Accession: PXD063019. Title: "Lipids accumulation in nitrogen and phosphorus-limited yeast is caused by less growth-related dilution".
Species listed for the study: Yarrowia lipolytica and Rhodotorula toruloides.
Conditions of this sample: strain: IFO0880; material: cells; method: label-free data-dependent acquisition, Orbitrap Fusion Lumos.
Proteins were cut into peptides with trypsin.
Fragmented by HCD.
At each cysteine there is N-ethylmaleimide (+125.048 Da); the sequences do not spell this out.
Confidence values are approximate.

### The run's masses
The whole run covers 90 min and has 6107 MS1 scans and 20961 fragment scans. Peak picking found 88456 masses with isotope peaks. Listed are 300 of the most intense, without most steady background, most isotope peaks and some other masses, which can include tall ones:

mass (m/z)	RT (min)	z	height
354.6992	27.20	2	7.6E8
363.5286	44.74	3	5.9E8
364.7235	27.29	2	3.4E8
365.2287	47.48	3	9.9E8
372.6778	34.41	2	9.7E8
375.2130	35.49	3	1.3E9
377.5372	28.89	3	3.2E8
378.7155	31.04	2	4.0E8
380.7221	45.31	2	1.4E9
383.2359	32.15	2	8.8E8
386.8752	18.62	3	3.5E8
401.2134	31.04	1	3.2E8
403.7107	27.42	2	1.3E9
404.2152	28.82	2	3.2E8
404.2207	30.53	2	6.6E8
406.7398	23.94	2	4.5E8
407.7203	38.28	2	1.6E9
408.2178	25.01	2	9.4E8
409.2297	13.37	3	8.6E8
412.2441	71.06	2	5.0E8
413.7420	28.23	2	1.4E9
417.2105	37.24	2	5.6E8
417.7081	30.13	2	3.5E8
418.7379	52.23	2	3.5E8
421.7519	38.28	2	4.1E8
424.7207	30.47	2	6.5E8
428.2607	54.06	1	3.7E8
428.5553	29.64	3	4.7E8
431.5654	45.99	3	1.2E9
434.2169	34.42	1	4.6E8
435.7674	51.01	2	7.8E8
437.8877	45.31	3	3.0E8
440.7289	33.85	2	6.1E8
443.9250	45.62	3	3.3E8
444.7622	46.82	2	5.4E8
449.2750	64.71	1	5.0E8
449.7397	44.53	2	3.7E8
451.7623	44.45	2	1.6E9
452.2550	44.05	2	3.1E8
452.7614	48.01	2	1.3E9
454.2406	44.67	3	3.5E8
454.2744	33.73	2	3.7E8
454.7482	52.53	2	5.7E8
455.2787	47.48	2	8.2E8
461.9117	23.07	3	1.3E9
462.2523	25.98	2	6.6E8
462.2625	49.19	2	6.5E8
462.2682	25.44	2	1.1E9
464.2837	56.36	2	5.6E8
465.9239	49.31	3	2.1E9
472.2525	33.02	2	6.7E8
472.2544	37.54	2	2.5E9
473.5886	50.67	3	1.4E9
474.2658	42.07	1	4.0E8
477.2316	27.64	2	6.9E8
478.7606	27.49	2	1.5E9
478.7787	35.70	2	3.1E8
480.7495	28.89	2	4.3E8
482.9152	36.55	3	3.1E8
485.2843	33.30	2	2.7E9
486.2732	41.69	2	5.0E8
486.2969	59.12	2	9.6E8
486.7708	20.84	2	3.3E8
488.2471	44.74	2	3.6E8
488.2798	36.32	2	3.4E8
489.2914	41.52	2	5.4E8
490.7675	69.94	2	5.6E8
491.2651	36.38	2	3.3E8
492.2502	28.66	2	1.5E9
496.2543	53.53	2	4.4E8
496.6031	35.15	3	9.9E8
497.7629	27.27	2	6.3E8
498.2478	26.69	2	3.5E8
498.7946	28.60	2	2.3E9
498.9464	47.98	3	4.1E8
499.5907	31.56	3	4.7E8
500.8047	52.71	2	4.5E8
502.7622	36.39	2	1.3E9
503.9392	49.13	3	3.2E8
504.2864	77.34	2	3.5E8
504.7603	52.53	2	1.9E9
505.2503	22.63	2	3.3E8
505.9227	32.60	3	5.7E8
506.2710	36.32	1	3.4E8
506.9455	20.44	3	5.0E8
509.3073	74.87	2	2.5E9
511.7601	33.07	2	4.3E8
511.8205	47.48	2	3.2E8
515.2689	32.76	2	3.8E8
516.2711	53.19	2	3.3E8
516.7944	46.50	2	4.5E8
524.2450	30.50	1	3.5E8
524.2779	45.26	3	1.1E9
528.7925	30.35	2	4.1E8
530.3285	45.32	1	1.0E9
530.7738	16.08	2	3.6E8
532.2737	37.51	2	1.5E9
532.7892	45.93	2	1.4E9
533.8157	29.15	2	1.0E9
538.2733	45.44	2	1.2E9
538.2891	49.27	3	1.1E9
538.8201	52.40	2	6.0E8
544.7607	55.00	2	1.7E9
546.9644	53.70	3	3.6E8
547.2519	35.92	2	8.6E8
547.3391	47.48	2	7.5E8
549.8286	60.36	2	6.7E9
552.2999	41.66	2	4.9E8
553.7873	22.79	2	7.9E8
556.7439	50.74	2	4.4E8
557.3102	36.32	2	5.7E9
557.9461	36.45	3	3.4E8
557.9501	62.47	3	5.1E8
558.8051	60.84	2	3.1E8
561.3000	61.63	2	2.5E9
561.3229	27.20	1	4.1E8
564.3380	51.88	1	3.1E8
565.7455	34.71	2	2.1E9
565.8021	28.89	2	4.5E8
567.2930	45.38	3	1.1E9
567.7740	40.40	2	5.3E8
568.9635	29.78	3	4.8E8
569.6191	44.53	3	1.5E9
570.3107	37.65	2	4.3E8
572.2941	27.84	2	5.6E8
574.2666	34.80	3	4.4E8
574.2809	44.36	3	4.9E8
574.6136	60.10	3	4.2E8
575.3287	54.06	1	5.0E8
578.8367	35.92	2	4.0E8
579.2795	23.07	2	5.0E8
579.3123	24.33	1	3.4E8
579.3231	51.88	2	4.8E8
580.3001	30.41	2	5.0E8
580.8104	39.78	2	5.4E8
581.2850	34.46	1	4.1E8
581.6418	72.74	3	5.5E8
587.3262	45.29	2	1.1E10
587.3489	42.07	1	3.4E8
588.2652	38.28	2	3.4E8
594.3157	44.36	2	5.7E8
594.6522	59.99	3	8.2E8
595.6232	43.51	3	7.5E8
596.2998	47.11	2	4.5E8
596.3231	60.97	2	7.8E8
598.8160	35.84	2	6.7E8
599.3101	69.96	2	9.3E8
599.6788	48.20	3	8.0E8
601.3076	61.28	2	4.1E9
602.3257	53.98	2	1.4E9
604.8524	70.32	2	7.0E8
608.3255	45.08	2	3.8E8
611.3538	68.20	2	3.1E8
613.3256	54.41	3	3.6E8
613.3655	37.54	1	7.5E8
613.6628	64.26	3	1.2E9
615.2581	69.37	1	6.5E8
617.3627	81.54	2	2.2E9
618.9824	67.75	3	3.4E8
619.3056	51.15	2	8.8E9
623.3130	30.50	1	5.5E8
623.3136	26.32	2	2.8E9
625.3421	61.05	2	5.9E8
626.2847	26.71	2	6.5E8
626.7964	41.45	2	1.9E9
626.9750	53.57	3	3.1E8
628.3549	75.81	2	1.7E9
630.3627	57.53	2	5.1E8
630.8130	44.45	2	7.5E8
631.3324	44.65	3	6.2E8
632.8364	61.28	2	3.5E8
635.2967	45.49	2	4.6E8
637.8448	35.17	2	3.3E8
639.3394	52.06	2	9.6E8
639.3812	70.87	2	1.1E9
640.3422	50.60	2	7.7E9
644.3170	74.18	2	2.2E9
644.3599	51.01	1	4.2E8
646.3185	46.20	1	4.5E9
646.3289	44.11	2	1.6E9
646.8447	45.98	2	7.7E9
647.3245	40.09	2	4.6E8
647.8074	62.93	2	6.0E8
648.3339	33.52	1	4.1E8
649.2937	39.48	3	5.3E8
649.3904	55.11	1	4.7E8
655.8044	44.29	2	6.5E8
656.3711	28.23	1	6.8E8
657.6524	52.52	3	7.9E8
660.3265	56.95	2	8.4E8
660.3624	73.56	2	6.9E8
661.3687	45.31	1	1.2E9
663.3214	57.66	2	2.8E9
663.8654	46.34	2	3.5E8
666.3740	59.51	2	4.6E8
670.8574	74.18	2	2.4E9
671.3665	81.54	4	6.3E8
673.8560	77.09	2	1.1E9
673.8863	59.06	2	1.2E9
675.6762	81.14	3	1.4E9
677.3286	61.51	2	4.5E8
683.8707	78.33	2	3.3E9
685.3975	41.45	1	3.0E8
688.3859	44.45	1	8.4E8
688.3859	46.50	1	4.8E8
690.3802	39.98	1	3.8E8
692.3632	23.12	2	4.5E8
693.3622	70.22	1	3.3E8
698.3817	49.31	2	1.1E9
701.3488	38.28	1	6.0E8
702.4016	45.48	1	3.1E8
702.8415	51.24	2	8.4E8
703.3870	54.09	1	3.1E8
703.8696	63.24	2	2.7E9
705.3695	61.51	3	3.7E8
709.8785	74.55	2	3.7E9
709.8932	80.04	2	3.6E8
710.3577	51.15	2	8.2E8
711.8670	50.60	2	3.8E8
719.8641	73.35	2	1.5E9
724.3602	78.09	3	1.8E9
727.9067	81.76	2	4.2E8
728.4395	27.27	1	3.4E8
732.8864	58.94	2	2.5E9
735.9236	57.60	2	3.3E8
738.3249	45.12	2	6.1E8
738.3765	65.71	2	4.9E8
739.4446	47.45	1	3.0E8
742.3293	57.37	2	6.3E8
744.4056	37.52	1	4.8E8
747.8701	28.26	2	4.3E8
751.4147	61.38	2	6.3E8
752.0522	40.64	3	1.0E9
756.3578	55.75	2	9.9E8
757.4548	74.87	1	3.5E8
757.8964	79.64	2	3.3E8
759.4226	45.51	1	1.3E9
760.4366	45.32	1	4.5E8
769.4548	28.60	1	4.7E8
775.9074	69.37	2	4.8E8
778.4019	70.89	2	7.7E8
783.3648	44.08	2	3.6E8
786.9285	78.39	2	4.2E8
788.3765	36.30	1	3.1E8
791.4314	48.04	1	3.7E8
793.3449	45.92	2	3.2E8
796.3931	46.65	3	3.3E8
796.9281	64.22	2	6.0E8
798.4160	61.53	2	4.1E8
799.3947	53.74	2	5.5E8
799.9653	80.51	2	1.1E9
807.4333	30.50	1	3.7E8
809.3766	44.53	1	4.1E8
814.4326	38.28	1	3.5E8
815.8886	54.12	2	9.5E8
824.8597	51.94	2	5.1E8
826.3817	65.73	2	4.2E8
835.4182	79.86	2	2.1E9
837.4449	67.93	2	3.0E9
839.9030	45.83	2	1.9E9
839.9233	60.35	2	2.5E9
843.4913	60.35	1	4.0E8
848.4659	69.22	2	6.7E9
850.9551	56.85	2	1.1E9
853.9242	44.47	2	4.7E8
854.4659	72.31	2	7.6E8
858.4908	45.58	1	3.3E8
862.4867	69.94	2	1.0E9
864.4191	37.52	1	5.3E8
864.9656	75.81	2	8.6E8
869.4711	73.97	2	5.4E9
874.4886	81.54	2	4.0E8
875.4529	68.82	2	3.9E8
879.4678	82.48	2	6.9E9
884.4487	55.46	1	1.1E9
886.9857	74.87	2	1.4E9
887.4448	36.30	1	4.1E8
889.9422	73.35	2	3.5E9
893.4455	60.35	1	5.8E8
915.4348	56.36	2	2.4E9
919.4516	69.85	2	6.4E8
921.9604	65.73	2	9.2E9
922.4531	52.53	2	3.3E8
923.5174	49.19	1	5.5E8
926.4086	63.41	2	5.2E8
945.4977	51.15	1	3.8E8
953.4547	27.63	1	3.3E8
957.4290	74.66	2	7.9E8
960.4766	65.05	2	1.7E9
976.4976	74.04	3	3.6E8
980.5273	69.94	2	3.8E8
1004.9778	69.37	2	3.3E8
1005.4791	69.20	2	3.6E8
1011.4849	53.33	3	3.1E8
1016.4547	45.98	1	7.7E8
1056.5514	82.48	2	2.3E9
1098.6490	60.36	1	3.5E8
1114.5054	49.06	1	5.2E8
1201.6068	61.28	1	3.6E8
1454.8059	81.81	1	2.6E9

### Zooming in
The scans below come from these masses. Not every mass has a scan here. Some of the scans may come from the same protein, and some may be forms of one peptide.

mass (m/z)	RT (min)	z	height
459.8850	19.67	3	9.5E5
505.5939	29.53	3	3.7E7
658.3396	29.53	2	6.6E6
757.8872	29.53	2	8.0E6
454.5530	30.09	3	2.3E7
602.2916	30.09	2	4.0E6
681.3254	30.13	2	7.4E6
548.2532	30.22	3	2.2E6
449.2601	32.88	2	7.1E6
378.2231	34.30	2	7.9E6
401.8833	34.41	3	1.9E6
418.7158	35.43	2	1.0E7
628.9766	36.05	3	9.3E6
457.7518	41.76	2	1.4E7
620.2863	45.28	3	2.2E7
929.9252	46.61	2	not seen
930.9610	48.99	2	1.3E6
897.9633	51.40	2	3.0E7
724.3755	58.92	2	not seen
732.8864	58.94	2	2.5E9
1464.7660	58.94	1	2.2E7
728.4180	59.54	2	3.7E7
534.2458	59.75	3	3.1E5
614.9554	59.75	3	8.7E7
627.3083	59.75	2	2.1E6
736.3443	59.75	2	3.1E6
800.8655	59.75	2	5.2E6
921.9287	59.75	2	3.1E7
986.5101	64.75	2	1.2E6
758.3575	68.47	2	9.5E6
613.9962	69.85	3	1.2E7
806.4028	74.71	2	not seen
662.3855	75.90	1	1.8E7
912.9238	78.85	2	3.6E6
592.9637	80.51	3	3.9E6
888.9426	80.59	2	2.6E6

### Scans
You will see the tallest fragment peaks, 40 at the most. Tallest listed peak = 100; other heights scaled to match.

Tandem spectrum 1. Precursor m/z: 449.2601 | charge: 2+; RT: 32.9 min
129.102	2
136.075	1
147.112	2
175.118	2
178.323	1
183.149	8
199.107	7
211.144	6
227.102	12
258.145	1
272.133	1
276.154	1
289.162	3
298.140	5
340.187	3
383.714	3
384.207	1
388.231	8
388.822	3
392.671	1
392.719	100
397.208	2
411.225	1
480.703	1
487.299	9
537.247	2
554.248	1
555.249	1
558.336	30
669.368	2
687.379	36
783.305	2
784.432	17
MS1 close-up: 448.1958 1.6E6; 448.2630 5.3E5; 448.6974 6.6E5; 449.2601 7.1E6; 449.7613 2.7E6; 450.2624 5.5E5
Best match: LPEAVVNR, confident
Source protein: DNA mismatch repair protein S5 domain-containing protein (AAT19DRAFT_9461, A0A2T0A293)
Peak labels:
392.72: y7 2+
687.38: y6
558.34: y5
784.43: y7
227.10: PE internal
487.30: y4
388.23: y3
183.15: a2
199.11: PE-CO internal
211.14: b2
298.14: PEA internal
383.71: y7-H2O 2+
340.19: b3
289.16: y2
669.37: y6-H2O
175.12: y1
397.21: PEAV internal
411.23: b4
384.21: y7-NH3 2+
272.13: y2-NH3

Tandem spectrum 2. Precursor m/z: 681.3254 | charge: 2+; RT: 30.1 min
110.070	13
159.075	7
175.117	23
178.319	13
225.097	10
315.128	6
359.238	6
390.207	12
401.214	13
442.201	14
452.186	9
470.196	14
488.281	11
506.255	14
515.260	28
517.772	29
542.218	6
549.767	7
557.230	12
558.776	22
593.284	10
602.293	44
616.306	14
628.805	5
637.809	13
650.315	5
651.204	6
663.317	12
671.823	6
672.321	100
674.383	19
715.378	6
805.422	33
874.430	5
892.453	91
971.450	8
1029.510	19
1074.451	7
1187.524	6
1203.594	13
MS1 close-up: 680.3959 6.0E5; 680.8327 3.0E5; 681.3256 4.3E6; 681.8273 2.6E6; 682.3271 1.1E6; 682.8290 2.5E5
Best match: SASSHSMSVEAIR, confident
Source protein: 1-phosphatidylinositol 4-kinase (FGENESH: predicted gene_7.54, A0A0K3CFU3)
Peak labels:
672.32: precursor-H2O 2+
892.45: y8
602.29: y11 2+
805.42: y7
515.26: y9 2+
175.12: y1
558.78: y10 2+
1029.51: y9
674.38: y6
506.26: y9-H2O 2+
442.20: a5
470.20: b5
110.07: Imm-H
637.81: y12 2+
557.23: b6
488.28: y4
225.10: SH internal
593.28: y11-H2O 2+
452.19: b5-H2O
159.08: b2
1074.45: b11
549.77: y10-H2O 2+
359.24: y3
1187.52: b12
315.13: b4-H2O
628.81: y12-H2O 2+

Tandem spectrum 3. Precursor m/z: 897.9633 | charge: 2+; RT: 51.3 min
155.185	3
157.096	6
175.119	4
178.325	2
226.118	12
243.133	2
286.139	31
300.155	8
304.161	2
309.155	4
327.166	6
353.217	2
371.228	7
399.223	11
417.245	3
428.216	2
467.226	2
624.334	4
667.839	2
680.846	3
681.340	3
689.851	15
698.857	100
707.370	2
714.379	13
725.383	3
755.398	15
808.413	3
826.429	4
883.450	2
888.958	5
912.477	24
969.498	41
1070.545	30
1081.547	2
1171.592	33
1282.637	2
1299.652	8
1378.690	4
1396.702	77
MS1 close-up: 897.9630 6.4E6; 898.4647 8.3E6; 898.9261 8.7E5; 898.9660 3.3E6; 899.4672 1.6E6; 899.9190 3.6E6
Best match: VGELPQTTGPTPAEIER, confident
Source protein: Vacuolar sorting protein VPS24 (Rt10032_c03g1499, A0A511KAW8)
Peak labels:
698.86: y13 2+
1396.70: y13
969.50: y9
1171.59: y11
286.14: b3
1070.55: y10
912.48: y8
689.85: y13-H2O 2+
755.40: y14 2+
714.38: y6
226.12: PQ internal
399.22: b4
1299.65: y12
300.16: GEL internal
371.23: a4
157.10: b2
327.17: PQT internal
888.96: precursor-H2O 2+
175.12: y1
826.43: b8
309.16: PQT-H2O internal
624.33: b6
1378.69: b14
417.25: y3
808.41: b8-H2O
725.38: b7
1081.55: b11
243.13: EL internal
304.16: y2
707.37: b7-H2O
883.45: b9
428.22: PQTT internal

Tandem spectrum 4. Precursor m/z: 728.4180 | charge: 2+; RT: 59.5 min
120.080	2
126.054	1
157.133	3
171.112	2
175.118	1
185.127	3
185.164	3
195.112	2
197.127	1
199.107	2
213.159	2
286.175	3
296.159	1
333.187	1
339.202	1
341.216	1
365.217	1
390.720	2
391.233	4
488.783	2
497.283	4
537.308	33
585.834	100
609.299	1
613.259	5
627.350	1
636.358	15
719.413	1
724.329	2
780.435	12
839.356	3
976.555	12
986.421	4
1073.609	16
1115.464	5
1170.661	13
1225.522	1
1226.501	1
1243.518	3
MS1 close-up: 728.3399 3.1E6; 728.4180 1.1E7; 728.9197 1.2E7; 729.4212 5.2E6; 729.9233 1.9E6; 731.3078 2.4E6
Best match: AITPPPVPSVPGPAR, confident
Source protein: BY PROTMAP: gi|342321065|gb|EGU13003.1| Proteophosphoglycan ppg4 [Rhodotorula glutinis ATCC 204091] (FGENESH: predicted gene_5.587, A0A0K3CJ11)
Peak labels:
585.83: y12 2+
537.31: y11 2+
1073.61: y11
636.36: y13 2+
1170.66: y12
976.56: y10
780.44: y8
497.28: y5
391.23: PPPV internal
185.13: b2
286.18: b3
157.13: a2
171.11: TP-CO internal
488.78: y10 2+
390.72: y8 2+
199.11: TP internal
195.11: PP internal
719.41: precursor-H2O 2+
296.16: TPP internal
197.13: PV internal
175.12: y1
627.35: y13-H2O 2+
365.22: b4-H2O
333.19: y7-H2O 2+
Likely co-fragmented peptide: LVQEFDDFEASR (2+), giving b2 213.16, b3 341.22, y5 609.30, y6 724.33, y7 839.36, y8 986.42, y9 1115.46, y10 1243.52

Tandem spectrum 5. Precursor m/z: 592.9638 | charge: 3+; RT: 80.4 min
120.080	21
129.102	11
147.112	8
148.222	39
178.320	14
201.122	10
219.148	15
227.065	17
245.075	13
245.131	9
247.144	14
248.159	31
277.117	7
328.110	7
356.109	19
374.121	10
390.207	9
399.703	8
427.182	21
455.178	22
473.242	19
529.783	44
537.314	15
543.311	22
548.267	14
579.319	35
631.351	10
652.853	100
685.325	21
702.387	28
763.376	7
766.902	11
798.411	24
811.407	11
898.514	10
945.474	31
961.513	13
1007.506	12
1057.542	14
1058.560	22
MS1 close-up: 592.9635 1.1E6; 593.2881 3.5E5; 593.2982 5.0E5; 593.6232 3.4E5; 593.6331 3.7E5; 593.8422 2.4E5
Best match: EDEVFVLFLHGQDTK, confident
Source protein: BY PROTMAP: gi|342321065|gb|EGU13003.1| Proteophosphoglycan ppg4 [Rhodotorula glutinis ATCC 204091] (FGENESH: predicted gene_5.587, A0A0K3CJ11)
Peak labels:
652.85: y11 2+
529.78: y9 2+
579.32: y10 2+
945.47: y8
248.16: y2
702.39: y12 2+
798.41: y7
1058.56: y9
455.18: b4-H2O
685.33: y6
120.08: Imm-F
356.11: b3-H2O
473.24: y8 2+
227.07: b2-H2O
219.15: VF-CO internal
247.14: VF internal
548.27: y5
245.08: b2
766.90: y13 2+
129.10: y1-H2O
374.12: b3
399.70: y7 2+
147.11: y1

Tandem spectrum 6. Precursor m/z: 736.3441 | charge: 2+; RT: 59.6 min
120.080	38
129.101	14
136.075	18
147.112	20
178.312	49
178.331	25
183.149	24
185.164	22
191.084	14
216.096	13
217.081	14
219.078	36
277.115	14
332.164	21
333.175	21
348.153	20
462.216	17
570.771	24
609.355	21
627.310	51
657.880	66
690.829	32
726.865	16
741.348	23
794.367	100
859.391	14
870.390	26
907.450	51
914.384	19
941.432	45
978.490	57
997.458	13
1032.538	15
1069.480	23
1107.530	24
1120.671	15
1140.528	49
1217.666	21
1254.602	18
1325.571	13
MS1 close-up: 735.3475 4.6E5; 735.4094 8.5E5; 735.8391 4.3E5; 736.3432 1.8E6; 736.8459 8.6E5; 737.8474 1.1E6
Best match: SMIAQAEAHAEADK, confident
Source protein: Iron-sulfur cluster biogenesis chaperone, mitochondrial (RHTO0S_10e00210g, A0A061B5K6)
Peak labels:
627.31: y12 2+
1140.53: y11
941.43: y9
219.08: b2
870.39: y8
570.77: y11 2+
1069.48: y10
741.35: y7
332.16: b3
333.18: y3
147.11: y1
462.22: y4
191.08: a2
129.10: y1-H2O
1325.57: b13

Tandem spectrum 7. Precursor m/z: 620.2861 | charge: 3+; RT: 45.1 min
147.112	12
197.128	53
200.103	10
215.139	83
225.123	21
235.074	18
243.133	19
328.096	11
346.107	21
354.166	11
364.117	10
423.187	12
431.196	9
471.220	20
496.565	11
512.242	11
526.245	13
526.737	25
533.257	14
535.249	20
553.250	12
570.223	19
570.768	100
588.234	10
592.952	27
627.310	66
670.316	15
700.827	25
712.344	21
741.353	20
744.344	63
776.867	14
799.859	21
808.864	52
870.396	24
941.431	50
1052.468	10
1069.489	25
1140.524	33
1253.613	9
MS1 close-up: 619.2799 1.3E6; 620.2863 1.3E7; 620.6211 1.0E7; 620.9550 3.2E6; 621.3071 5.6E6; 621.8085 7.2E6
Against scan 6, this peptide measures about 387.16 Da heavier. The peaks in common include scan 6's y1, y7, y8, y9, y10, y11, y11 2+ and y12 2+.
Best match: EIESM(ox)IAQAEAHAEADK, confident
Source protein: Iron-sulfur cluster biogenesis chaperone, mitochondrial (RHTO0S_10e00210g, A0A061B5K6)
Peak labels:
570.77: y11 2+
215.14: a2
627.31: y12 2+
744.34: y14 2+
808.86: y15 2+
941.43: y9
1140.52: y11
1069.49: y10
700.83: y13 2+
526.74: y10-NH3 2+
870.40: y8
799.86: y15-H2O 2+
225.12: b2-H2O
712.34: y14-CH4SO 2+
346.11: ESM(ox)-H2O internal
471.22: y9 2+
535.25: y10 2+
741.35: y7
243.13: b2
235.07: SM(ox) internal
670.32: y6
533.26: y5
776.87: y15-CH4SO 2+
526.25: y10-H2O 2+
147.11: y1
496.57: y14 3+
354.17: b3-H2O
588.23: b5-H2O
1052.47: y10-NH3
200.10: AQ internal
364.12: ESM(ox) internal
1253.61: y12

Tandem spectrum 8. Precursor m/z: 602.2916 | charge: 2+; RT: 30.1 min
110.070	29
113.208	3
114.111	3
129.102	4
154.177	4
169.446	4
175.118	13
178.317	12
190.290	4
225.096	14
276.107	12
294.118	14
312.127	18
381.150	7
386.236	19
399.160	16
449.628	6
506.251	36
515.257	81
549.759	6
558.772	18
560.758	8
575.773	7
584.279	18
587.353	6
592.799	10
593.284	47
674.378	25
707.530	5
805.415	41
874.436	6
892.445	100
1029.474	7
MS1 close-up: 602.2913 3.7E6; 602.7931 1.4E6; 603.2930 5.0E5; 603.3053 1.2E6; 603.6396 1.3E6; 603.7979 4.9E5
Relative to scan 2, this peptide measures about 158.07 Da lighter. Shared peaks include that scan's y1, y6, y7, y8, y9 2+ and y10 2+. Shifted by that mass: scan 2's b5 to 312.13 (b3 here), b6 to 399.16 (b4 here).
Best match: SSHSMSVEAIR, confident
Source protein: 1-phosphatidylinositol 4-kinase (FGENESH: predicted gene_7.54, A0A0K3CFU3)
Peak labels:
892.45: y8
515.26: y9 2+
593.28: precursor-H2O 2+
805.42: y7
506.25: y9-H2O 2+
110.07: Imm-H
674.38: y6
312.13: b3
558.77: y10 2+
399.16: b4
294.12: b3-H2O
225.10: SH internal
175.12: y1
381.15: b4-H2O
874.44: y8-H2O
587.35: y5

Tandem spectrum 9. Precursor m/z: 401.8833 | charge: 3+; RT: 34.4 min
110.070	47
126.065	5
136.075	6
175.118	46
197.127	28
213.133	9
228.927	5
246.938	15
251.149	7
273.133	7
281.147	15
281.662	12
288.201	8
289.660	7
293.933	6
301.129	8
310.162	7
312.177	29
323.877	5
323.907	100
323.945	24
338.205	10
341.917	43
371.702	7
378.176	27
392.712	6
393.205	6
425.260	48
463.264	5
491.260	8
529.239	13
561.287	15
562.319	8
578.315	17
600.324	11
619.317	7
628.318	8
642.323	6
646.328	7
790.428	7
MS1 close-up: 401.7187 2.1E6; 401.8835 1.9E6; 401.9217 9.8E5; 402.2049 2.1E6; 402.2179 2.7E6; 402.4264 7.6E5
Best match: HYLDLHHLR, confident
Source protein: FGENESH: predicted gene_16.2 protein (FGENESH: predicted gene_16.2, A0A0K3CRI9)
Peak labels:
425.26: y3
110.07: Imm-H
175.12: y1
529.24: b4
281.66: y4 2+
338.21: y5 2+
213.13: y3 2+
301.13: b2
562.32: y4
288.20: y2
790.43: y6
273.13: a2
136.08: Imm-Y
642.32: b5

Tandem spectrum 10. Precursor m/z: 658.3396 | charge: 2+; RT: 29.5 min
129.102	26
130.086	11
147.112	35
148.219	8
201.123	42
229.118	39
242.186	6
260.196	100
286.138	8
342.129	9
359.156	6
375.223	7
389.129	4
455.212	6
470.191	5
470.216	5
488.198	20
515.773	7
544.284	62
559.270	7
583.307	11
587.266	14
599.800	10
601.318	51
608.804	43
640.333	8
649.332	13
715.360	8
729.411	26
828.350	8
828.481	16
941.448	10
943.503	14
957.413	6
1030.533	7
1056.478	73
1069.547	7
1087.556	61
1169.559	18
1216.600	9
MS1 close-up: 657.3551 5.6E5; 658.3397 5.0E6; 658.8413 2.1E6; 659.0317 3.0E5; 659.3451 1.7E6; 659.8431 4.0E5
Best match: VEGSDVKPEDIK, confident
Source protein: Iron-sulfur cluster biogenesis chaperone, mitochondrial (RHTO0S_10e00210g, A0A061B5K6)
Peak labels:
260.20: y2
1056.48: b10
544.28: y10 2+
1087.56: y10
601.32: y5
608.80: y11 2+
201.12: a2
229.12: b2
147.11: y1
129.10: y1-H2O
729.41: y6
488.20: b5
1169.56: b11
828.48: y7
587.27: b6
943.50: y8
649.33: precursor-H2O 2+
130.09: y1-NH3
583.31: y5-H2O
599.80: y11-H2O 2+
941.45: b9
1216.60: y11
342.13: PED internal
286.14: b3
715.36: b7
559.27: a6
1030.53: y9
375.22: y3
1069.55: y10-H2O
515.77: y9 2+
455.21: PEDI internal
242.19: y2-H2O
359.16: GSDV internal
470.19: b5-H2O
389.13: EGSD internal

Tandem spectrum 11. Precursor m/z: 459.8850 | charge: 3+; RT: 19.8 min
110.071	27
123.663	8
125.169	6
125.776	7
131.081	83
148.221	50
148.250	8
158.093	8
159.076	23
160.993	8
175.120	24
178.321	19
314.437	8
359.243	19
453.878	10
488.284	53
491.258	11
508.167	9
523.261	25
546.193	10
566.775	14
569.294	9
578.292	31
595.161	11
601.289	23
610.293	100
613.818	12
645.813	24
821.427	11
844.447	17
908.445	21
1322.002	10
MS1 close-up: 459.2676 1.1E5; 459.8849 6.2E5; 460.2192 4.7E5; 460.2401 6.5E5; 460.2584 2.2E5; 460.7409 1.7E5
Relative to scan 2, this peptide measures about 16.00 Da heavier. Recurring here: scan 2's b2, y1, y3 and y4. Moved by the same mass, divided by the ion's charge: scan 2's y7 to 821.43, y8 to 908.45, y9 2+ to 523.26, y10 2+ to 566.78, y11 2+ to 610.29.
Best match: SASSHSM(ox)SVEAIR, confident
Source protein: 1-phosphatidylinositol 4-kinase (FGENESH: predicted gene_7.54, A0A0K3CFU3)
Peak labels:
610.29: y11 2+
131.08: a2
488.28: y4
578.29: y11-CH4SO 2+
110.07: Imm-H
523.26: y9 2+
175.12: y1
645.81: y12 2+
159.08: b2
601.29: y11-H2O 2+
908.45: y8
359.24: y3
566.78: y10 2+
491.26: y9-CH4SO 2+
821.43: y7
453.88: precursor-H2O 3+
158.09: y1-NH3

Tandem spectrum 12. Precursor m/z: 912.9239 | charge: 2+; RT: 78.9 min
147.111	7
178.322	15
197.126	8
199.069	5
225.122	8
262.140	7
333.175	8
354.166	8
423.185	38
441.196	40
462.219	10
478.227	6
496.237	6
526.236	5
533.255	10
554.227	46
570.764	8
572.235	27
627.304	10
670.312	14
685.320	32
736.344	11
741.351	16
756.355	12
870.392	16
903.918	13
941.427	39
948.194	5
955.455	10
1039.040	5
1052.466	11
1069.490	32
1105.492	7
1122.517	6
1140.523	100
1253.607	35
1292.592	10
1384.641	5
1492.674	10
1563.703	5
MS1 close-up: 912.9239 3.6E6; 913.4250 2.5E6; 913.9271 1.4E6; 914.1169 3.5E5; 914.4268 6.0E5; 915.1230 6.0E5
Against scan 7, the neutral mass is about 34.00 Da lighter. The peaks in common include scan 7's y7, y8, y9, y10, y11, y11 2+, y12 and y12 2+.
Best match: (pyro)-EIESMIAQAEAHAEADK, leaning
Source protein: Iron-sulfur cluster biogenesis chaperone, mitochondrial (RHTO0S_10e00210g, A0A061B5K6), if the peptide is right
Peak labels:
1140.52: y11
554.23: b5-H2O
441.20: b4
941.43: y9
423.19: b4-H2O
1253.61: y12
1069.49: y10
685.32: b6
572.24: b5
870.39: y8
741.35: y7
670.31: y6
903.92: precursor-H2O 2+
756.36: b7
1052.47: y10-NH3
736.34: y14 2+
533.26: y5
462.22: y4
955.46: b9
1292.59: b12
1492.67: b14
627.30: y12 2+
354.17: b3
570.76: y11 2+
225.12: b2
333.18: y3
197.13: a2
262.14: y2
147.11: y1
1122.52: y11-H2O
1563.70: b15
526.24: y10-H2O 2+
1384.64: y13

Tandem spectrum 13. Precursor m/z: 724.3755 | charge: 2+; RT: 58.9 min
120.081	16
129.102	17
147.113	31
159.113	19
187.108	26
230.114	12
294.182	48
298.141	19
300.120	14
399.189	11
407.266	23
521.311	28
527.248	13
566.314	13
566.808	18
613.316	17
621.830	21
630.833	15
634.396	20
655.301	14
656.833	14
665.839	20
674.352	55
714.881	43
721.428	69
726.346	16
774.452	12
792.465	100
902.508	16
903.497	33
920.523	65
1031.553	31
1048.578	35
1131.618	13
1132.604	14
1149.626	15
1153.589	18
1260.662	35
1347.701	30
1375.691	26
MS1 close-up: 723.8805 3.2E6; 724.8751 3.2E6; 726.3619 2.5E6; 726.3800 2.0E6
Best match: no confident match

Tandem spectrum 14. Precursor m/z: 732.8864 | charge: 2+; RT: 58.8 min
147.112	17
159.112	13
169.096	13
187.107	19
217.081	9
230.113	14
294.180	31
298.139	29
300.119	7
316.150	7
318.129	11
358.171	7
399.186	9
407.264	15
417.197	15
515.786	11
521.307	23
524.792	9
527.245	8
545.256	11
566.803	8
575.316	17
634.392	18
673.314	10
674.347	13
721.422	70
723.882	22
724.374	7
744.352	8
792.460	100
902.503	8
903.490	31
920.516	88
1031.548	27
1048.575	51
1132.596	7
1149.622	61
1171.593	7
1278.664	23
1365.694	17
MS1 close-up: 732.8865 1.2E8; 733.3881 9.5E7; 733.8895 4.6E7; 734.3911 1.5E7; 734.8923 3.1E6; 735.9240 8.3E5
Best match: VSETQQASLNLFK, confident
Source protein: Iron-sulfur cluster biogenesis chaperone, mitochondrial (RHTO0S_10e00210g, A0A061B5K6)
Peak labels:
792.46: y7
920.52: y8
721.42: y6
1149.62: y10
1048.58: y9
294.18: y2
903.49: y8-NH3
298.14: b3-H2O
1031.55: y9-NH3
1278.66: y11
521.31: y4
723.88: precursor-H2O 2+
187.11: b2
634.39: y5
147.11: y1
1365.69: y12
575.32: y10 2+
407.26: y3
417.20: b4
230.11: TQ internal
169.10: b2-H2O
159.11: a2
674.35: y12-H2O 2+
515.79: y9-H2O 2+
318.13: SET internal
545.26: b5
673.31: b6
399.19: b4-H2O
217.08: SE internal
524.79: y9 2+
527.25: b5-H2O
744.35: b7
566.80: y10-NH3 2+
902.50: y8-H2O
316.15: b3
724.37: precursor-NH3 2+
1171.59: b11
300.12: SET-H2O internal
1132.60: y10-NH3
358.17: TQQ internal

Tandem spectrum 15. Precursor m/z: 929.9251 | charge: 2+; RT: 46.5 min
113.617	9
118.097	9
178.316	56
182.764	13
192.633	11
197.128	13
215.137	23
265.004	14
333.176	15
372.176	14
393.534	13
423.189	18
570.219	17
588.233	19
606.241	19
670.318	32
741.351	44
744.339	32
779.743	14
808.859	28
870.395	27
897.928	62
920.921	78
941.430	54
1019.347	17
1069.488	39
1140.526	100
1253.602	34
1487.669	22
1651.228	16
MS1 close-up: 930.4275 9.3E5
The same neutral mass as scan 7, in a different charge state. Shared peaks include scan 7's y7, y8, y9, y10, y11, y12, y14 2+ and y15 2+.
Best match: EIESM(ox)IAQAEAHAEADK, confident
Source protein: Iron-sulfur cluster biogenesis chaperone, mitochondrial (RHTO0S_10e00210g, A0A061B5K6)
Peak labels:
1140.53: y11
920.92: precursor-H2O 2+
897.93: precursor-CH4SO 2+
941.43: y9
741.35: y7
1069.49: y10
1253.60: y12
744.34: y14 2+
670.32: y6
808.86: y15 2+
870.40: y8
215.14: a2
1487.67: y14
588.23: b5-H2O
606.24: b5
333.18: y3
372.18: b3

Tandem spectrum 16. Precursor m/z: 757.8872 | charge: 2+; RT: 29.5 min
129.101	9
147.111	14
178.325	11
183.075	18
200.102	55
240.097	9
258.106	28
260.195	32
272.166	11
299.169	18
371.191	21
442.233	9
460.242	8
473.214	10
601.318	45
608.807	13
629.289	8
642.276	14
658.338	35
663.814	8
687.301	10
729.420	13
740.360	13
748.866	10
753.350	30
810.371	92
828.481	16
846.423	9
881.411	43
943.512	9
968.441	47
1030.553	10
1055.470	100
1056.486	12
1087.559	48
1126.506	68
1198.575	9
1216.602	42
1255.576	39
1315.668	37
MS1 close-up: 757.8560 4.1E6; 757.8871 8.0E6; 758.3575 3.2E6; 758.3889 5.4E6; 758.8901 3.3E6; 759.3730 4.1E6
Compared with scan 10, the neutral mass is about 199.10 Da heavier. The two peak together, so the shorter may have broken off the longer in the ion source. Recurring here: that scan's y5, y6, y7, y8, y9, y10, y11 and y11 2+. Moved by the same mass: that scan's b5 to 687.30 (b7 here), b10 to 1255.58 (b12 here).
Best match: AQVEGSDVKPEDIK, confident
Source protein: Iron-sulfur cluster biogenesis chaperone, mitochondrial (RHTO0S_10e00210g, A0A061B5K6)
Peak labels:
200.10: b2
1087.56: y10
601.32: y5
1216.60: y11
1255.58: b12
1315.67: y12
658.34: y12 2+
260.20: y2
183.08: b2-NH3
299.17: b3
828.48: y7
147.11: y1
608.81: y11 2+
729.42: y6
1030.55: y9
687.30: b7
943.51: y8
129.10: y1-H2O
1198.58: y11-H2O
Likely co-fragmented peptide: STSLASSAGPSGYSSR (2+), giving b5 460.24, y7 753.35, y8 810.37, y9 881.41, y10 968.44, y11 1055.47, y12 1126.51

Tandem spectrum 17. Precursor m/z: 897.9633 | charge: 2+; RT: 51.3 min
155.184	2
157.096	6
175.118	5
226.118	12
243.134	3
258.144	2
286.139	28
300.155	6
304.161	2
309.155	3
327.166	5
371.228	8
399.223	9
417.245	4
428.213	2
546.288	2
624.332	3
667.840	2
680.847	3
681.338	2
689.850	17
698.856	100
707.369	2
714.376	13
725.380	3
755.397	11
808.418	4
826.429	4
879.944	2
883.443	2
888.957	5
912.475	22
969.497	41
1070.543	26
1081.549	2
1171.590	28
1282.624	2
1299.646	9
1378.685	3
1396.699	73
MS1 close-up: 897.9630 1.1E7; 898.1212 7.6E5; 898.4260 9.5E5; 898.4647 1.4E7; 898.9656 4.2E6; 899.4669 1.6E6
Same precursor as scan 3 and at about the same time. Shared peaks include that scan's y8, y9, y10, y11, y12, y13, y13 2+ and y14 2+.
Best match: VGELPQTTGPTPAEIER, confident
Source protein: Vacuolar sorting protein VPS24 (Rt10032_c03g1499, A0A511KAW8)
Peak labels:
698.86: y13 2+
1396.70: y13
969.50: y9
1171.59: y11
286.14: b3
1070.54: y10
912.48: y8
689.85: y13-H2O 2+
714.38: y6
226.12: PQ internal
755.40: y14 2+
399.22: b4
1299.65: y12
371.23: a4
300.16: GEL internal
157.10: b2
327.17: PQT internal
888.96: precursor-H2O 2+
175.12: y1
826.43: b8
808.42: b8-H2O
417.25: y3
1378.69: b14
309.16: PQT-H2O internal
243.13: EL internal
624.33: b6
725.38: b7
546.29: y4
1081.55: b11
707.37: b7-H2O
883.44: b9
428.21: PQTT internal
304.16: y2
1282.62: y12-NH3
258.14: a3

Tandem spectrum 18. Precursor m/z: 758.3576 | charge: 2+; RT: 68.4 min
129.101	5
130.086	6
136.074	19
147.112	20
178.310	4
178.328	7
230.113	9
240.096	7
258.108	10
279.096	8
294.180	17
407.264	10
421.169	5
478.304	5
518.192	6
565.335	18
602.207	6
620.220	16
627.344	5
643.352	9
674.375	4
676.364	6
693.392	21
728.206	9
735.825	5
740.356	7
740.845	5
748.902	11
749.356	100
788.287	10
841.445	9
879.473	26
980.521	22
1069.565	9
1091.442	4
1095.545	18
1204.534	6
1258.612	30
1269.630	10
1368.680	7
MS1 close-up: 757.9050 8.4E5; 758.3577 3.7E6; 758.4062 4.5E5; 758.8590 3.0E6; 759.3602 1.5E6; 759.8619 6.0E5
Best match: QEYDTWQSAIFK, confident
Source protein: 1-phosphatidylinositol 4-kinase (FGENESH: predicted gene_7.54, A0A0K3CFU3)
Peak labels:
749.36: precursor-H2O 2+
1258.61: y10
879.47: y7
980.52: y8
693.39: y6
147.11: y1
136.07: Imm-Y
565.34: y5
1095.55: y9
294.18: y2
620.22: b5-NH3
258.11: b2
407.26: y3
230.11: a2
279.10: YD internal
240.10: b2-H2O
1204.53: b10-H2O
130.09: y1-NH3
676.36: y6-NH3
518.19: b4-H2O
129.10: y1-H2O
478.30: y4
421.17: b3
1091.44: b9-H2O

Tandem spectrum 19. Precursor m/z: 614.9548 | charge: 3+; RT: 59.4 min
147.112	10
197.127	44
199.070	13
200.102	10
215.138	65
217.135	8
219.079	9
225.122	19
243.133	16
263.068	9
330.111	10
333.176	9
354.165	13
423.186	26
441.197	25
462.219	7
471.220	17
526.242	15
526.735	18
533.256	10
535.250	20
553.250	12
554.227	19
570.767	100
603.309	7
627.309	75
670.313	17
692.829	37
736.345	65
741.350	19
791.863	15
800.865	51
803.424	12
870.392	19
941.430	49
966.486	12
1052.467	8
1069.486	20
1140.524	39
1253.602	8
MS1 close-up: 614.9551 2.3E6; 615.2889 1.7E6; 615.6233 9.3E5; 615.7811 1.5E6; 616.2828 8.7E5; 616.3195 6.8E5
Relative to scan 15, this peptide measures about 15.99 Da lighter. Shared peaks include scan 15's y3, y6, y7, y8, y9, y10, y11 and y12. Shifted by that mass, divided by the ion's charge: that scan's y14 2+ to 736.35, y15 2+ to 800.87.
Best match: EIESMIAQAEAHAEADK, confident
Source protein: Iron-sulfur cluster biogenesis chaperone, mitochondrial (RHTO0S_10e00210g, A0A061B5K6)
Peak labels:
570.77: y11 2+
627.31: y12 2+
215.14: a2
736.35: y14 2+
800.87: y15 2+
941.43: y9
1140.52: y11
692.83: y13 2+
441.20: b4-H2O
1069.49: y10
535.25: y10 2+
870.39: y8
741.35: y7
225.12: b2-H2O
526.74: y10-NH3 2+
471.22: y9 2+
670.31: y6
243.13: b2
791.86: y15-H2O 2+
526.24: y10-H2O 2+
354.17: b3-H2O
533.26: y5
147.11: y1
200.10: AQ internal
219.08: SM internal
333.18: y3
1052.47: y10-NH3
1253.60: y12
462.22: y4

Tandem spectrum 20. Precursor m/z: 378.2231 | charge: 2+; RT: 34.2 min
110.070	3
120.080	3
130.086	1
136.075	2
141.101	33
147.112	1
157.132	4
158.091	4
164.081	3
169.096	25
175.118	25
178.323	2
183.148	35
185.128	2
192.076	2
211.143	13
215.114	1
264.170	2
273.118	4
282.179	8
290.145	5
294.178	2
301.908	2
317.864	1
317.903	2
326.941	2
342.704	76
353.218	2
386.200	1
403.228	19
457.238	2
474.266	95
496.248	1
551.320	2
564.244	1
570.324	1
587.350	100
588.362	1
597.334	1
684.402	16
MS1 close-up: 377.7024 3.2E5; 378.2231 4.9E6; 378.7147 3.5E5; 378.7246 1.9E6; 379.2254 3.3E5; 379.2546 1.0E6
Best match: APLALDR, confident
Source protein: FGENESH: predicted gene_16.2 protein (FGENESH: predicted gene_16.2, A0A0K3CRI9)
Peak labels:
587.35: y5
474.27: y4
342.70: y6 2+
183.15: PL-CO internal
141.10: a2
169.10: b2
175.12: y1
403.23: y3
684.40: y6
211.14: PL internal
282.18: b3
290.15: y2
273.12: y2-NH3
157.13: LA-CO internal
158.09: y1-NH3
185.13: LA internal
353.22: b4
457.24: y4-NH3
264.17: b3-H2O
294.18: y5 2+
386.20: y3-NH3
570.32: y5-NH3

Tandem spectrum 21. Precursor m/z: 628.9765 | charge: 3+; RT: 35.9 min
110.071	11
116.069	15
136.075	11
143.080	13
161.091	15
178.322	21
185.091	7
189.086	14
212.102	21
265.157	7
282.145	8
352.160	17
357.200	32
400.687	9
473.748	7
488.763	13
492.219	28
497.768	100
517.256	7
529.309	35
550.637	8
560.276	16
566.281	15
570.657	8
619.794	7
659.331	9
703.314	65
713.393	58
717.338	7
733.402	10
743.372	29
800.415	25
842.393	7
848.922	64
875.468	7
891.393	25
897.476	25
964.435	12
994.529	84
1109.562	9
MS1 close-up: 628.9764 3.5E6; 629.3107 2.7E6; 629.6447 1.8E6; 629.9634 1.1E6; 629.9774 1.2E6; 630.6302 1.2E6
Best match: STPNPAHADPPSPSPGSLR, confident
Source protein: BY PROTMAP: gi|342321065|gb|EGU13003.1| Proteophosphoglycan ppg4 [Rhodotorula glutinis ATCC 204091] (FGENESH: predicted gene_5.587, A0A0K3CJ11)
Peak labels:
497.77: y10 2+
994.53: y10
848.92: y17 2+
713.39: y7
529.31: y5
357.20: y7 2+
743.37: y15 2+
492.22: PAHAD internal
891.39: b9
897.48: y9
212.10: PN internal
566.28: y17 3+
161.09: a2
189.09: b2
488.76: y10-H2O 2+
110.07: Imm-H
659.33: y13 2+
1109.56: y11
282.15: PPS internal
265.16: y5 2+
185.09: PS internal

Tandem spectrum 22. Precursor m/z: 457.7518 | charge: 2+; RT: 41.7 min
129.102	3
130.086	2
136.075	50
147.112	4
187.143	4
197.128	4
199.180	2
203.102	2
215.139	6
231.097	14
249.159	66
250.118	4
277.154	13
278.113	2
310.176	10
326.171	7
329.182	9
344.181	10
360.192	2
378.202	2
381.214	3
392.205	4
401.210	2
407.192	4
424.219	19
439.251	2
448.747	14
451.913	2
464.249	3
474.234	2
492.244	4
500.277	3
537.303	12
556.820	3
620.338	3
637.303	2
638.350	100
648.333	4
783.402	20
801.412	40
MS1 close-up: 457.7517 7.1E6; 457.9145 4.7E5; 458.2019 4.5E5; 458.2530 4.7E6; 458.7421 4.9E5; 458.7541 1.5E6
Best match: LYTINYK, confident
Source protein: GroES (Chaperonin 10)-like protein (AAT19DRAFT_16517, A0A2T0A3L9)
Peak labels:
638.35: y5
249.16: a2
136.08: Imm-Y
801.41: y6
783.40: y6-H2O
424.22: y3
448.75: precursor-H2O 2+
277.15: b2
537.30: y4
310.18: y2
329.18: TIN internal
215.14: TI internal
250.12: NY-CO internal
407.19: y3-NH3
197.13: TI-H2O internal
187.14: TI-CO internal
147.11: y1
392.21: y6-H2O 2+
492.24: YTIN internal
129.10: y1-H2O
620.34: y5-H2O
378.20: b3
278.11: NY internal
360.19: b3-H2O
130.09: y1-NH3
401.21: y6 2+

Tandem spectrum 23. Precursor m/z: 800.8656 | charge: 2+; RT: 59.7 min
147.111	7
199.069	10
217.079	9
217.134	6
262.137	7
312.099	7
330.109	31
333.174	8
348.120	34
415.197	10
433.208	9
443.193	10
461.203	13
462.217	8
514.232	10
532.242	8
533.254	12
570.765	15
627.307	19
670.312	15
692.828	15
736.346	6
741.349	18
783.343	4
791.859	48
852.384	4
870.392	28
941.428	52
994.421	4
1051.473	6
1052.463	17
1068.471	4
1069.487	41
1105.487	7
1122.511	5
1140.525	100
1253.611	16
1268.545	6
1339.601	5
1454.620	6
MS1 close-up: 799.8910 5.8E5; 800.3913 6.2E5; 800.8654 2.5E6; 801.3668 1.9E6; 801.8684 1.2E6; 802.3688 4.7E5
Against scan 6, the neutral mass is about 129.04 Da heavier. The two peak together, so the shorter may have broken off the longer in the ion source. Shared peaks include scan 6's y4, y7, y8, y9, y10, y11, y11 2+ and y12 2+. Moved by the same mass: scan 6's b2 to 348.12 (b3 here), b3 to 461.20 (b4 here), b13 to 1454.62 (b14 here).
Best match: ESMIAQAEAHAEADK, confident
Source protein: Iron-sulfur cluster biogenesis chaperone, mitochondrial (RHTO0S_10e00210g, A0A061B5K6)
Peak labels:
1140.53: y11
941.43: y9
791.86: precursor-H2O 2+
1069.49: y10
348.12: b3
330.11: b3-H2O
870.39: y8
627.31: y12 2+
741.35: y7
1052.46: y10-NH3
1253.61: y12
570.77: y11 2+
670.31: y6
692.83: y13 2+
461.20: b4
533.25: y5
443.19: b4-H2O
514.23: b5-H2O
199.07: b2-H2O
217.08: b2
433.21: a4
532.24: b5
462.22: y4
333.17: y3
262.14: y2
147.11: y1
1051.47: y10-H2O
1454.62: b14
1268.55: b12
736.35: y14 2+
1339.60: b13
1068.47: b10
852.38: y8-H2O

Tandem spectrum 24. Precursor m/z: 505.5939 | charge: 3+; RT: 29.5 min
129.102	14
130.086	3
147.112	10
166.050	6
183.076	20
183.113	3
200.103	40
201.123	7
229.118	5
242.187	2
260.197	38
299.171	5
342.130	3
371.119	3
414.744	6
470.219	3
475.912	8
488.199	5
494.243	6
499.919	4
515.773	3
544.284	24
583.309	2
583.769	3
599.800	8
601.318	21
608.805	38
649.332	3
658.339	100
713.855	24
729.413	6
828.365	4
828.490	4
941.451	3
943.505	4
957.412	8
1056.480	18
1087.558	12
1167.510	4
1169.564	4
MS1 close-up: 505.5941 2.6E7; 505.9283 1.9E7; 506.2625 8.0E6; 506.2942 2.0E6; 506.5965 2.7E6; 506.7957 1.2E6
Same neutral mass as scan 16, at another charge and at about the same time. Recurring here: that scan's y1, y2, y5, y6, y8, y10, y11 2+ and y12 2+.
Best match: AQVEGSDVKPEDIK, confident
Source protein: Iron-sulfur cluster biogenesis chaperone, mitochondrial (RHTO0S_10e00210g, A0A061B5K6)
Peak labels:
658.34: y12 2+
200.10: b2
608.81: y11 2+
260.20: y2
544.28: y10 2+
713.86: y13-NH3 2+
601.32: y5
183.08: b2-NH3
129.10: y1-H2O
1087.56: y10
147.11: y1
599.80: y11-H2O 2+
201.12: VE-CO internal
729.41: y6
414.74: y7 2+
229.12: VE internal
299.17: b3
943.51: y8
499.92: precursor-NH3 3+
649.33: y12-H2O 2+
130.09: y1-NH3
342.13: PED internal
515.77: y9 2+
242.19: y2-H2O
583.31: y5-H2O

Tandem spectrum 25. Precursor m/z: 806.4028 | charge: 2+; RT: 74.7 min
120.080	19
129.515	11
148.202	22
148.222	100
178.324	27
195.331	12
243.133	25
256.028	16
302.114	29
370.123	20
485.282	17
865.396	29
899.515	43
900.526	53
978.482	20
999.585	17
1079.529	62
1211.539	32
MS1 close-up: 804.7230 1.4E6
Best match: GNFTITLSDDYPLR, tentative
Source protein: 1-phosphatidylinositol 4-kinase (FGENESH: predicted gene_7.54, A0A0K3CFU3), if the peptide is right
Peak labels:
1079.53: y9
865.40: y7
302.11: b3-NH3
978.48: y8
120.08: Imm-F

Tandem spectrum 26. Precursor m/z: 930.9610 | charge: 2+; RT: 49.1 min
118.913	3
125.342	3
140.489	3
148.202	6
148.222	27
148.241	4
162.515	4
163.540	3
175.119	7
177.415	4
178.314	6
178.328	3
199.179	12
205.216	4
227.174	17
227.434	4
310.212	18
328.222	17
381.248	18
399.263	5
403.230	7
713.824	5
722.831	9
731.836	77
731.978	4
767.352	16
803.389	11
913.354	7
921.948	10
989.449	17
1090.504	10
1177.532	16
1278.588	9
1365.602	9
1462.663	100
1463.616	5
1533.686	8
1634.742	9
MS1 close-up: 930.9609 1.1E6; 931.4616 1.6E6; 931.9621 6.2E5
Best match: LLTAPSTSTGEGVEDVER, confident
Source protein: FGENESH: predicted gene_16.2 protein (FGENESH: predicted gene_16.2, A0A0K3CRI9)
Peak labels:
1462.66: y14
731.84: y14 2+
310.21: b3-H2O
381.25: b4-H2O
328.22: b3
989.45: y9
227.17: b2
1177.53: y11
767.35: y15 2+
199.18: a2
803.39: y7
1090.50: y10
921.95: precursor-H2O 2+
1278.59: y12
1365.60: y13
1634.74: y16
722.83: y14-H2O 2+
1533.69: y15
403.23: y3
175.12: y1
399.26: b4

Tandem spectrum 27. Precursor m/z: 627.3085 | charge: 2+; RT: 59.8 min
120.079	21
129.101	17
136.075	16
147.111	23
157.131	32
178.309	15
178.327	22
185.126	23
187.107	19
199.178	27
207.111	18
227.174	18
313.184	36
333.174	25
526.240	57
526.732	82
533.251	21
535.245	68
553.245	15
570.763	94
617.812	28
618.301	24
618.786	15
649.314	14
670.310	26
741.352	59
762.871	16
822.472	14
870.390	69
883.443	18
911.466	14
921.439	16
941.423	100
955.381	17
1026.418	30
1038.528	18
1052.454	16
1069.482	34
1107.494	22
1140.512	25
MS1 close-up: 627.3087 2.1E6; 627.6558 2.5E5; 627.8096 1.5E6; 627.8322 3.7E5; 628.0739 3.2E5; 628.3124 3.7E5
Against scan 6, the neutral mass is about 218.07 Da lighter. The two peak together, so the shorter may have broken off the longer in the ion source. Shared peaks include scan 6's y1, y3, y7, y8, y9, y10, y11 and y11 2+. Shifted by that mass: scan 6's b13 to 1107.49 (b11 here).
Best match: IAQAEAHAEADK, confident
Source protein: Iron-sulfur cluster biogenesis chaperone, mitochondrial (RHTO0S_10e00210g, A0A061B5K6)
Peak labels:
941.42: y9
570.76: y11 2+
526.73: y10-NH3 2+
870.39: y8
535.25: y10 2+
741.35: y7
526.24: y10-H2O 2+
313.18: b3
1069.48: y10
157.13: a2
670.31: y6
1140.51: y11
333.17: y3
618.30: precursor-H2O 2+
147.11: y1
185.13: b2
1107.49: b11
533.25: y5
129.10: y1-H2O
921.44: b9
1052.45: y10-NH3
618.79: precursor-NH3 2+

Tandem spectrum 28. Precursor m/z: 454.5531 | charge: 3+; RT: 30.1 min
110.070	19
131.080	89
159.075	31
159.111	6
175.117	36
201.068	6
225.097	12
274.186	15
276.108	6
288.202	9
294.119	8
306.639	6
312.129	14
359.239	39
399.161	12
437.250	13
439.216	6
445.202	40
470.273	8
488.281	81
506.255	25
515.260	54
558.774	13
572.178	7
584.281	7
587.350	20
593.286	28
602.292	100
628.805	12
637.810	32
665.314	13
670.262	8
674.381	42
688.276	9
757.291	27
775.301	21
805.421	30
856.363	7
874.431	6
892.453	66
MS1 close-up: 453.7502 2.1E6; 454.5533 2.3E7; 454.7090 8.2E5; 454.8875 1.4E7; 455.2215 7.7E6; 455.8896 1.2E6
The same neutral mass as scan 2, at another charge and at about the same time. Shared peaks include that scan's y4, y6, y7, y8, y9 2+, y10 2+, y11 2+ and y12 2+.
Best match: SASSHSMSVEAIR, confident
Source protein: 1-phosphatidylinositol 4-kinase (FGENESH: predicted gene_7.54, A0A0K3CFU3)
Peak labels:
602.29: y11 2+
131.08: a2
488.28: y4
892.45: y8
515.26: y9 2+
674.38: y6
359.24: y3
175.12: y1
637.81: y12 2+
159.08: b2
805.42: y7
593.29: y11-H2O 2+
757.29: b8-H2O
506.26: y9-H2O 2+
775.30: b8
587.35: y5
110.07: Imm-H
312.13: SSH internal
558.77: y10 2+
628.81: y12-H2O 2+
399.16: SSHS internal
225.10: SH internal
688.28: b7
288.20: y2
670.26: b7-H2O
294.12: SSH-H2O internal
470.27: y4-H2O
856.36: b9-H2O

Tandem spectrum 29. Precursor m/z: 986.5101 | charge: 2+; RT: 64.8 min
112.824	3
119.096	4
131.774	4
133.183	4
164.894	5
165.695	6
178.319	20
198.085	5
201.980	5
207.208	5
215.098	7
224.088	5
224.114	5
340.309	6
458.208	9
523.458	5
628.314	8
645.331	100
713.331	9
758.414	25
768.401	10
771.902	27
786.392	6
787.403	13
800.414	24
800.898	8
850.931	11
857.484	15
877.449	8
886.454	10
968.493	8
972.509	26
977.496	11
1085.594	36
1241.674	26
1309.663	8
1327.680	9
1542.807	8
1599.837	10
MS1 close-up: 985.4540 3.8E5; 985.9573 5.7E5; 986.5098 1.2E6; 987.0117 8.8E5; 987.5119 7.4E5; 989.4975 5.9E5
Best match: VTATGPGM(ox)GVIDVIPNATSR, confident
Source protein: 1-phosphatidylinositol 4-kinase (FGENESH: predicted gene_7.54, A0A0K3CFU3)
Peak labels:
645.33: y6
1085.59: y10
771.90: y15 2+
1241.67: y12
972.51: y9
758.41: y7
800.41: y16 2+
857.48: y8
850.93: y17 2+
977.50: precursor-H2O 2+
886.45: y18 2+
1327.68: b14
713.33: b8-H2O
458.21: PGM(ox)GV internal
877.45: y18-H2O 2+
1542.81: y15

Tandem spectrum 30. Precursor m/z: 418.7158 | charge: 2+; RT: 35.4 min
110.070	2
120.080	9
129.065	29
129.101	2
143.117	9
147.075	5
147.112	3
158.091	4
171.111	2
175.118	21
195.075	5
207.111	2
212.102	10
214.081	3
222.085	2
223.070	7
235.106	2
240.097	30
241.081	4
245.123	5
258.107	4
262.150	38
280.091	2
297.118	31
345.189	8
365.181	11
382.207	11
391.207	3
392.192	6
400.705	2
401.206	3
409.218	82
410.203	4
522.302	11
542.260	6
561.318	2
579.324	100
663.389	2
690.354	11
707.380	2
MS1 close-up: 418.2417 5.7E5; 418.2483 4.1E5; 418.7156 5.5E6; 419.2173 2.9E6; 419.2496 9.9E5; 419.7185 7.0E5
Best match: EQGLFSR, confident
Source protein: 1-phosphatidylinositol 4-kinase (FGENESH: predicted gene_7.54, A0A0K3CFU3)
Peak labels:
579.32: y5
409.22: y3
262.15: y2
297.12: b3-H2O
240.10: b2-H2O
175.12: y1
690.35: y6-NH3
522.30: y4
120.08: Imm-F
143.12: GL-CO internal
345.19: y6-H2O 2+
392.19: y3-NH3
245.12: y2-NH3
410.20: precursor-NH3 2+
158.09: y1-NH3
241.08: b2-NH3
258.11: b2
391.21: y3-H2O
235.11: FS internal
707.38: y6
561.32: y5-H2O
171.11: GL internal
207.11: FS-CO internal

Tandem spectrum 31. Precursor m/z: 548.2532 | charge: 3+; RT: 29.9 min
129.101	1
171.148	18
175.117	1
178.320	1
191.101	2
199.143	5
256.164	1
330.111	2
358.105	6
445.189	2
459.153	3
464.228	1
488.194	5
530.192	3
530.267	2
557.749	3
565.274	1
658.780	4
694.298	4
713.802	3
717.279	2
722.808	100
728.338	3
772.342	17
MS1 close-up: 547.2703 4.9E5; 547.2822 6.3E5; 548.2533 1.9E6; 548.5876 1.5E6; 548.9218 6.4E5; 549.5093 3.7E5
Best match: VVGASDRDDYTAMSR, confident
Source protein: FGENESH: predicted gene_16.2 protein (FGENESH: predicted gene_16.2, A0A0K3CRI9)
Peak labels:
722.81: y13 2+
171.15: a2
772.34: y14 2+
199.14: b2
658.78: y11 2+
694.30: y12 2+
728.34: y6
557.75: y9 2+
713.80: y13-H2O 2+
565.27: y5
175.12: y1
464.23: y4
256.16: b3

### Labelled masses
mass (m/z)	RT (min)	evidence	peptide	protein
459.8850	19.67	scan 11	SASSHSM(ox)SVEAIR	1-phosphatidylinositol 4-kinase (A0A0K3CFU3)
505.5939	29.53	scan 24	AQVEGSDVKPEDIK	Iron-sulfur cluster biogenesis chaperone, mitochondrial (A0A061B5K6)
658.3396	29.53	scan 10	VEGSDVKPEDIK	Iron-sulfur cluster biogenesis chaperone, mitochondrial (A0A061B5K6)
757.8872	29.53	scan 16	AQVEGSDVKPEDIK	Iron-sulfur cluster biogenesis chaperone, mitochondrial (A0A061B5K6)
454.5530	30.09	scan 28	SASSHSMSVEAIR	1-phosphatidylinositol 4-kinase (A0A0K3CFU3)
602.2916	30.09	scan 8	SSHSMSVEAIR	1-phosphatidylinositol 4-kinase (A0A0K3CFU3)
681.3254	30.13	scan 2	SASSHSMSVEAIR	1-phosphatidylinositol 4-kinase (A0A0K3CFU3)
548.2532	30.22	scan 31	VVGASDRDDYTAMSR	FGENESH: predicted gene_16.2 protein (A0A0K3CRI9)
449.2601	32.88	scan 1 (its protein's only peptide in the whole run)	LPEAVVNR	DNA mismatch repair protein S5 domain-containing protein (A0A2T0A293) (rests on one peptide)
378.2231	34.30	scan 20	APLALDR	FGENESH: predicted gene_16.2 protein (A0A0K3CRI9)
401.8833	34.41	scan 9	HYLDLHHLR	FGENESH: predicted gene_16.2 protein (A0A0K3CRI9)
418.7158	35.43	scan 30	EQGLFSR	1-phosphatidylinositol 4-kinase (A0A0K3CFU3)
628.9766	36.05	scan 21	STPNPAHADPPSPSPGSLR	BY PROTMAP: gi|342321065|gb|EGU13003.1| Proteophosphoglycan ppg4 [Rhodotorula glutinis ATCC 204091] (A0A0K3CJ11)
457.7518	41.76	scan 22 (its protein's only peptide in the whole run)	LYTINYK	GroES (Chaperonin 10)-like protein (A0A2T0A3L9) (rests on one peptide)
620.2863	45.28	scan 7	EIESM(ox)IAQAEAHAEADK	Iron-sulfur cluster biogenesis chaperone, mitochondrial (A0A061B5K6)
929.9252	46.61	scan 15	EIESM(ox)IAQAEAHAEADK	Iron-sulfur cluster biogenesis chaperone, mitochondrial (A0A061B5K6)
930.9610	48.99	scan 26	LLTAPSTSTGEGVEDVER	FGENESH: predicted gene_16.2 protein (A0A0K3CRI9)
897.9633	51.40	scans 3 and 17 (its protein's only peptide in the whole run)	VGELPQTTGPTPAEIER	Vacuolar sorting protein VPS24 (A0A511KAW8) (rests on one peptide)
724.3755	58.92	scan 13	unassigned	-
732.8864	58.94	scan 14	VSETQQASLNLFK	Iron-sulfur cluster biogenesis chaperone, mitochondrial (A0A061B5K6)
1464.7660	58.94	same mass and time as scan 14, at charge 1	VSETQQASLNLFK	Iron-sulfur cluster biogenesis chaperone, mitochondrial (A0A061B5K6)
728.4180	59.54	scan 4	AITPPPVPSVPGPAR	BY PROTMAP: gi|342321065|gb|EGU13003.1| Proteophosphoglycan ppg4 [Rhodotorula glutinis ATCC 204091] (A0A0K3CJ11)
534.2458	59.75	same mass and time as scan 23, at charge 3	ESMIAQAEAHAEADK	Iron-sulfur cluster biogenesis chaperone, mitochondrial (A0A061B5K6)
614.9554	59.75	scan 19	EIESMIAQAEAHAEADK	Iron-sulfur cluster biogenesis chaperone, mitochondrial (A0A061B5K6)
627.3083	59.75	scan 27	IAQAEAHAEADK	Iron-sulfur cluster biogenesis chaperone, mitochondrial (A0A061B5K6)
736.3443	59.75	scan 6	SMIAQAEAHAEADK	Iron-sulfur cluster biogenesis chaperone, mitochondrial (A0A061B5K6)
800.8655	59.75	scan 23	ESMIAQAEAHAEADK	Iron-sulfur cluster biogenesis chaperone, mitochondrial (A0A061B5K6)
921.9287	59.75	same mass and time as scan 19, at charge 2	EIESMIAQAEAHAEADK	Iron-sulfur cluster biogenesis chaperone, mitochondrial (A0A061B5K6)
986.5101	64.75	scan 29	VTATGPGM(ox)GVIDVIPNATSR	1-phosphatidylinositol 4-kinase (A0A0K3CFU3)
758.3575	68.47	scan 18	QEYDTWQSAIFK	1-phosphatidylinositol 4-kinase (A0A0K3CFU3)
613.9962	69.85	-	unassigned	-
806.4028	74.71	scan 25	GNFTITLSDDYPLR (uncertain)	1-phosphatidylinositol 4-kinase (A0A0K3CFU3), if the peptide is right
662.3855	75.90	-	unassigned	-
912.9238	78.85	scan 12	(pyro)-EIESMIAQAEAHAEADK (uncertain)	Iron-sulfur cluster biogenesis chaperone, mitochondrial (A0A061B5K6), if the peptide is right
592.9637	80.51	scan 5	EDEVFVLFLHGQDTK	BY PROTMAP: gi|342321065|gb|EGU13003.1| Proteophosphoglycan ppg4 [Rhodotorula glutinis ATCC 204091] (A0A0K3CJ11)
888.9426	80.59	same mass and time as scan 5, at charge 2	EDEVFVLFLHGQDTK	BY PROTMAP: gi|342321065|gb|EGU13003.1| Proteophosphoglycan ppg4 [Rhodotorula glutinis ATCC 204091] (A0A0K3CJ11)

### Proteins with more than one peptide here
- Scans 2, 8, 11, 18, 28, 29 and 30: 5 peptides of 1-phosphatidylinositol 4-kinase (FGENESH: predicted gene_7.54, A0A0K3CFU3). These scans cover residues 707-719, 1106-1112, 1642-1653 and 1689-1708 of its 1907 residues. Scan 25 may belong here too.
- Scans 4, 5 and 21: 3 peptides of BY PROTMAP: gi|342321065|gb|EGU13003.1| Proteophosphoglycan ppg4 [Rhodotorula glutinis ATCC 204091] (FGENESH: predicted gene_5.587, A0A0K3CJ11). These scans cover residues 429-443, 717-731 and 1604-1622 of its 2510 residues.
- Scans 6, 7, 10, 14, 15, 16, 19, 23, 24 and 27: 7 peptides of Iron-sulfur cluster biogenesis chaperone, mitochondrial (RHTO0S_10e00210g, A0A061B5K6). These scans cover residues 537-553, 605-618 and 621-633 of its 660 residues. Scan 12 may belong here too.
- Scans 9, 20, 26 and 31: 4 peptides of FGENESH: predicted gene_16.2 protein (FGENESH: predicted gene_16.2, A0A0K3CRI9). These scans cover residues 147-161, 684-701, 1292-1300 and 1758-1764 of its 1834 residues.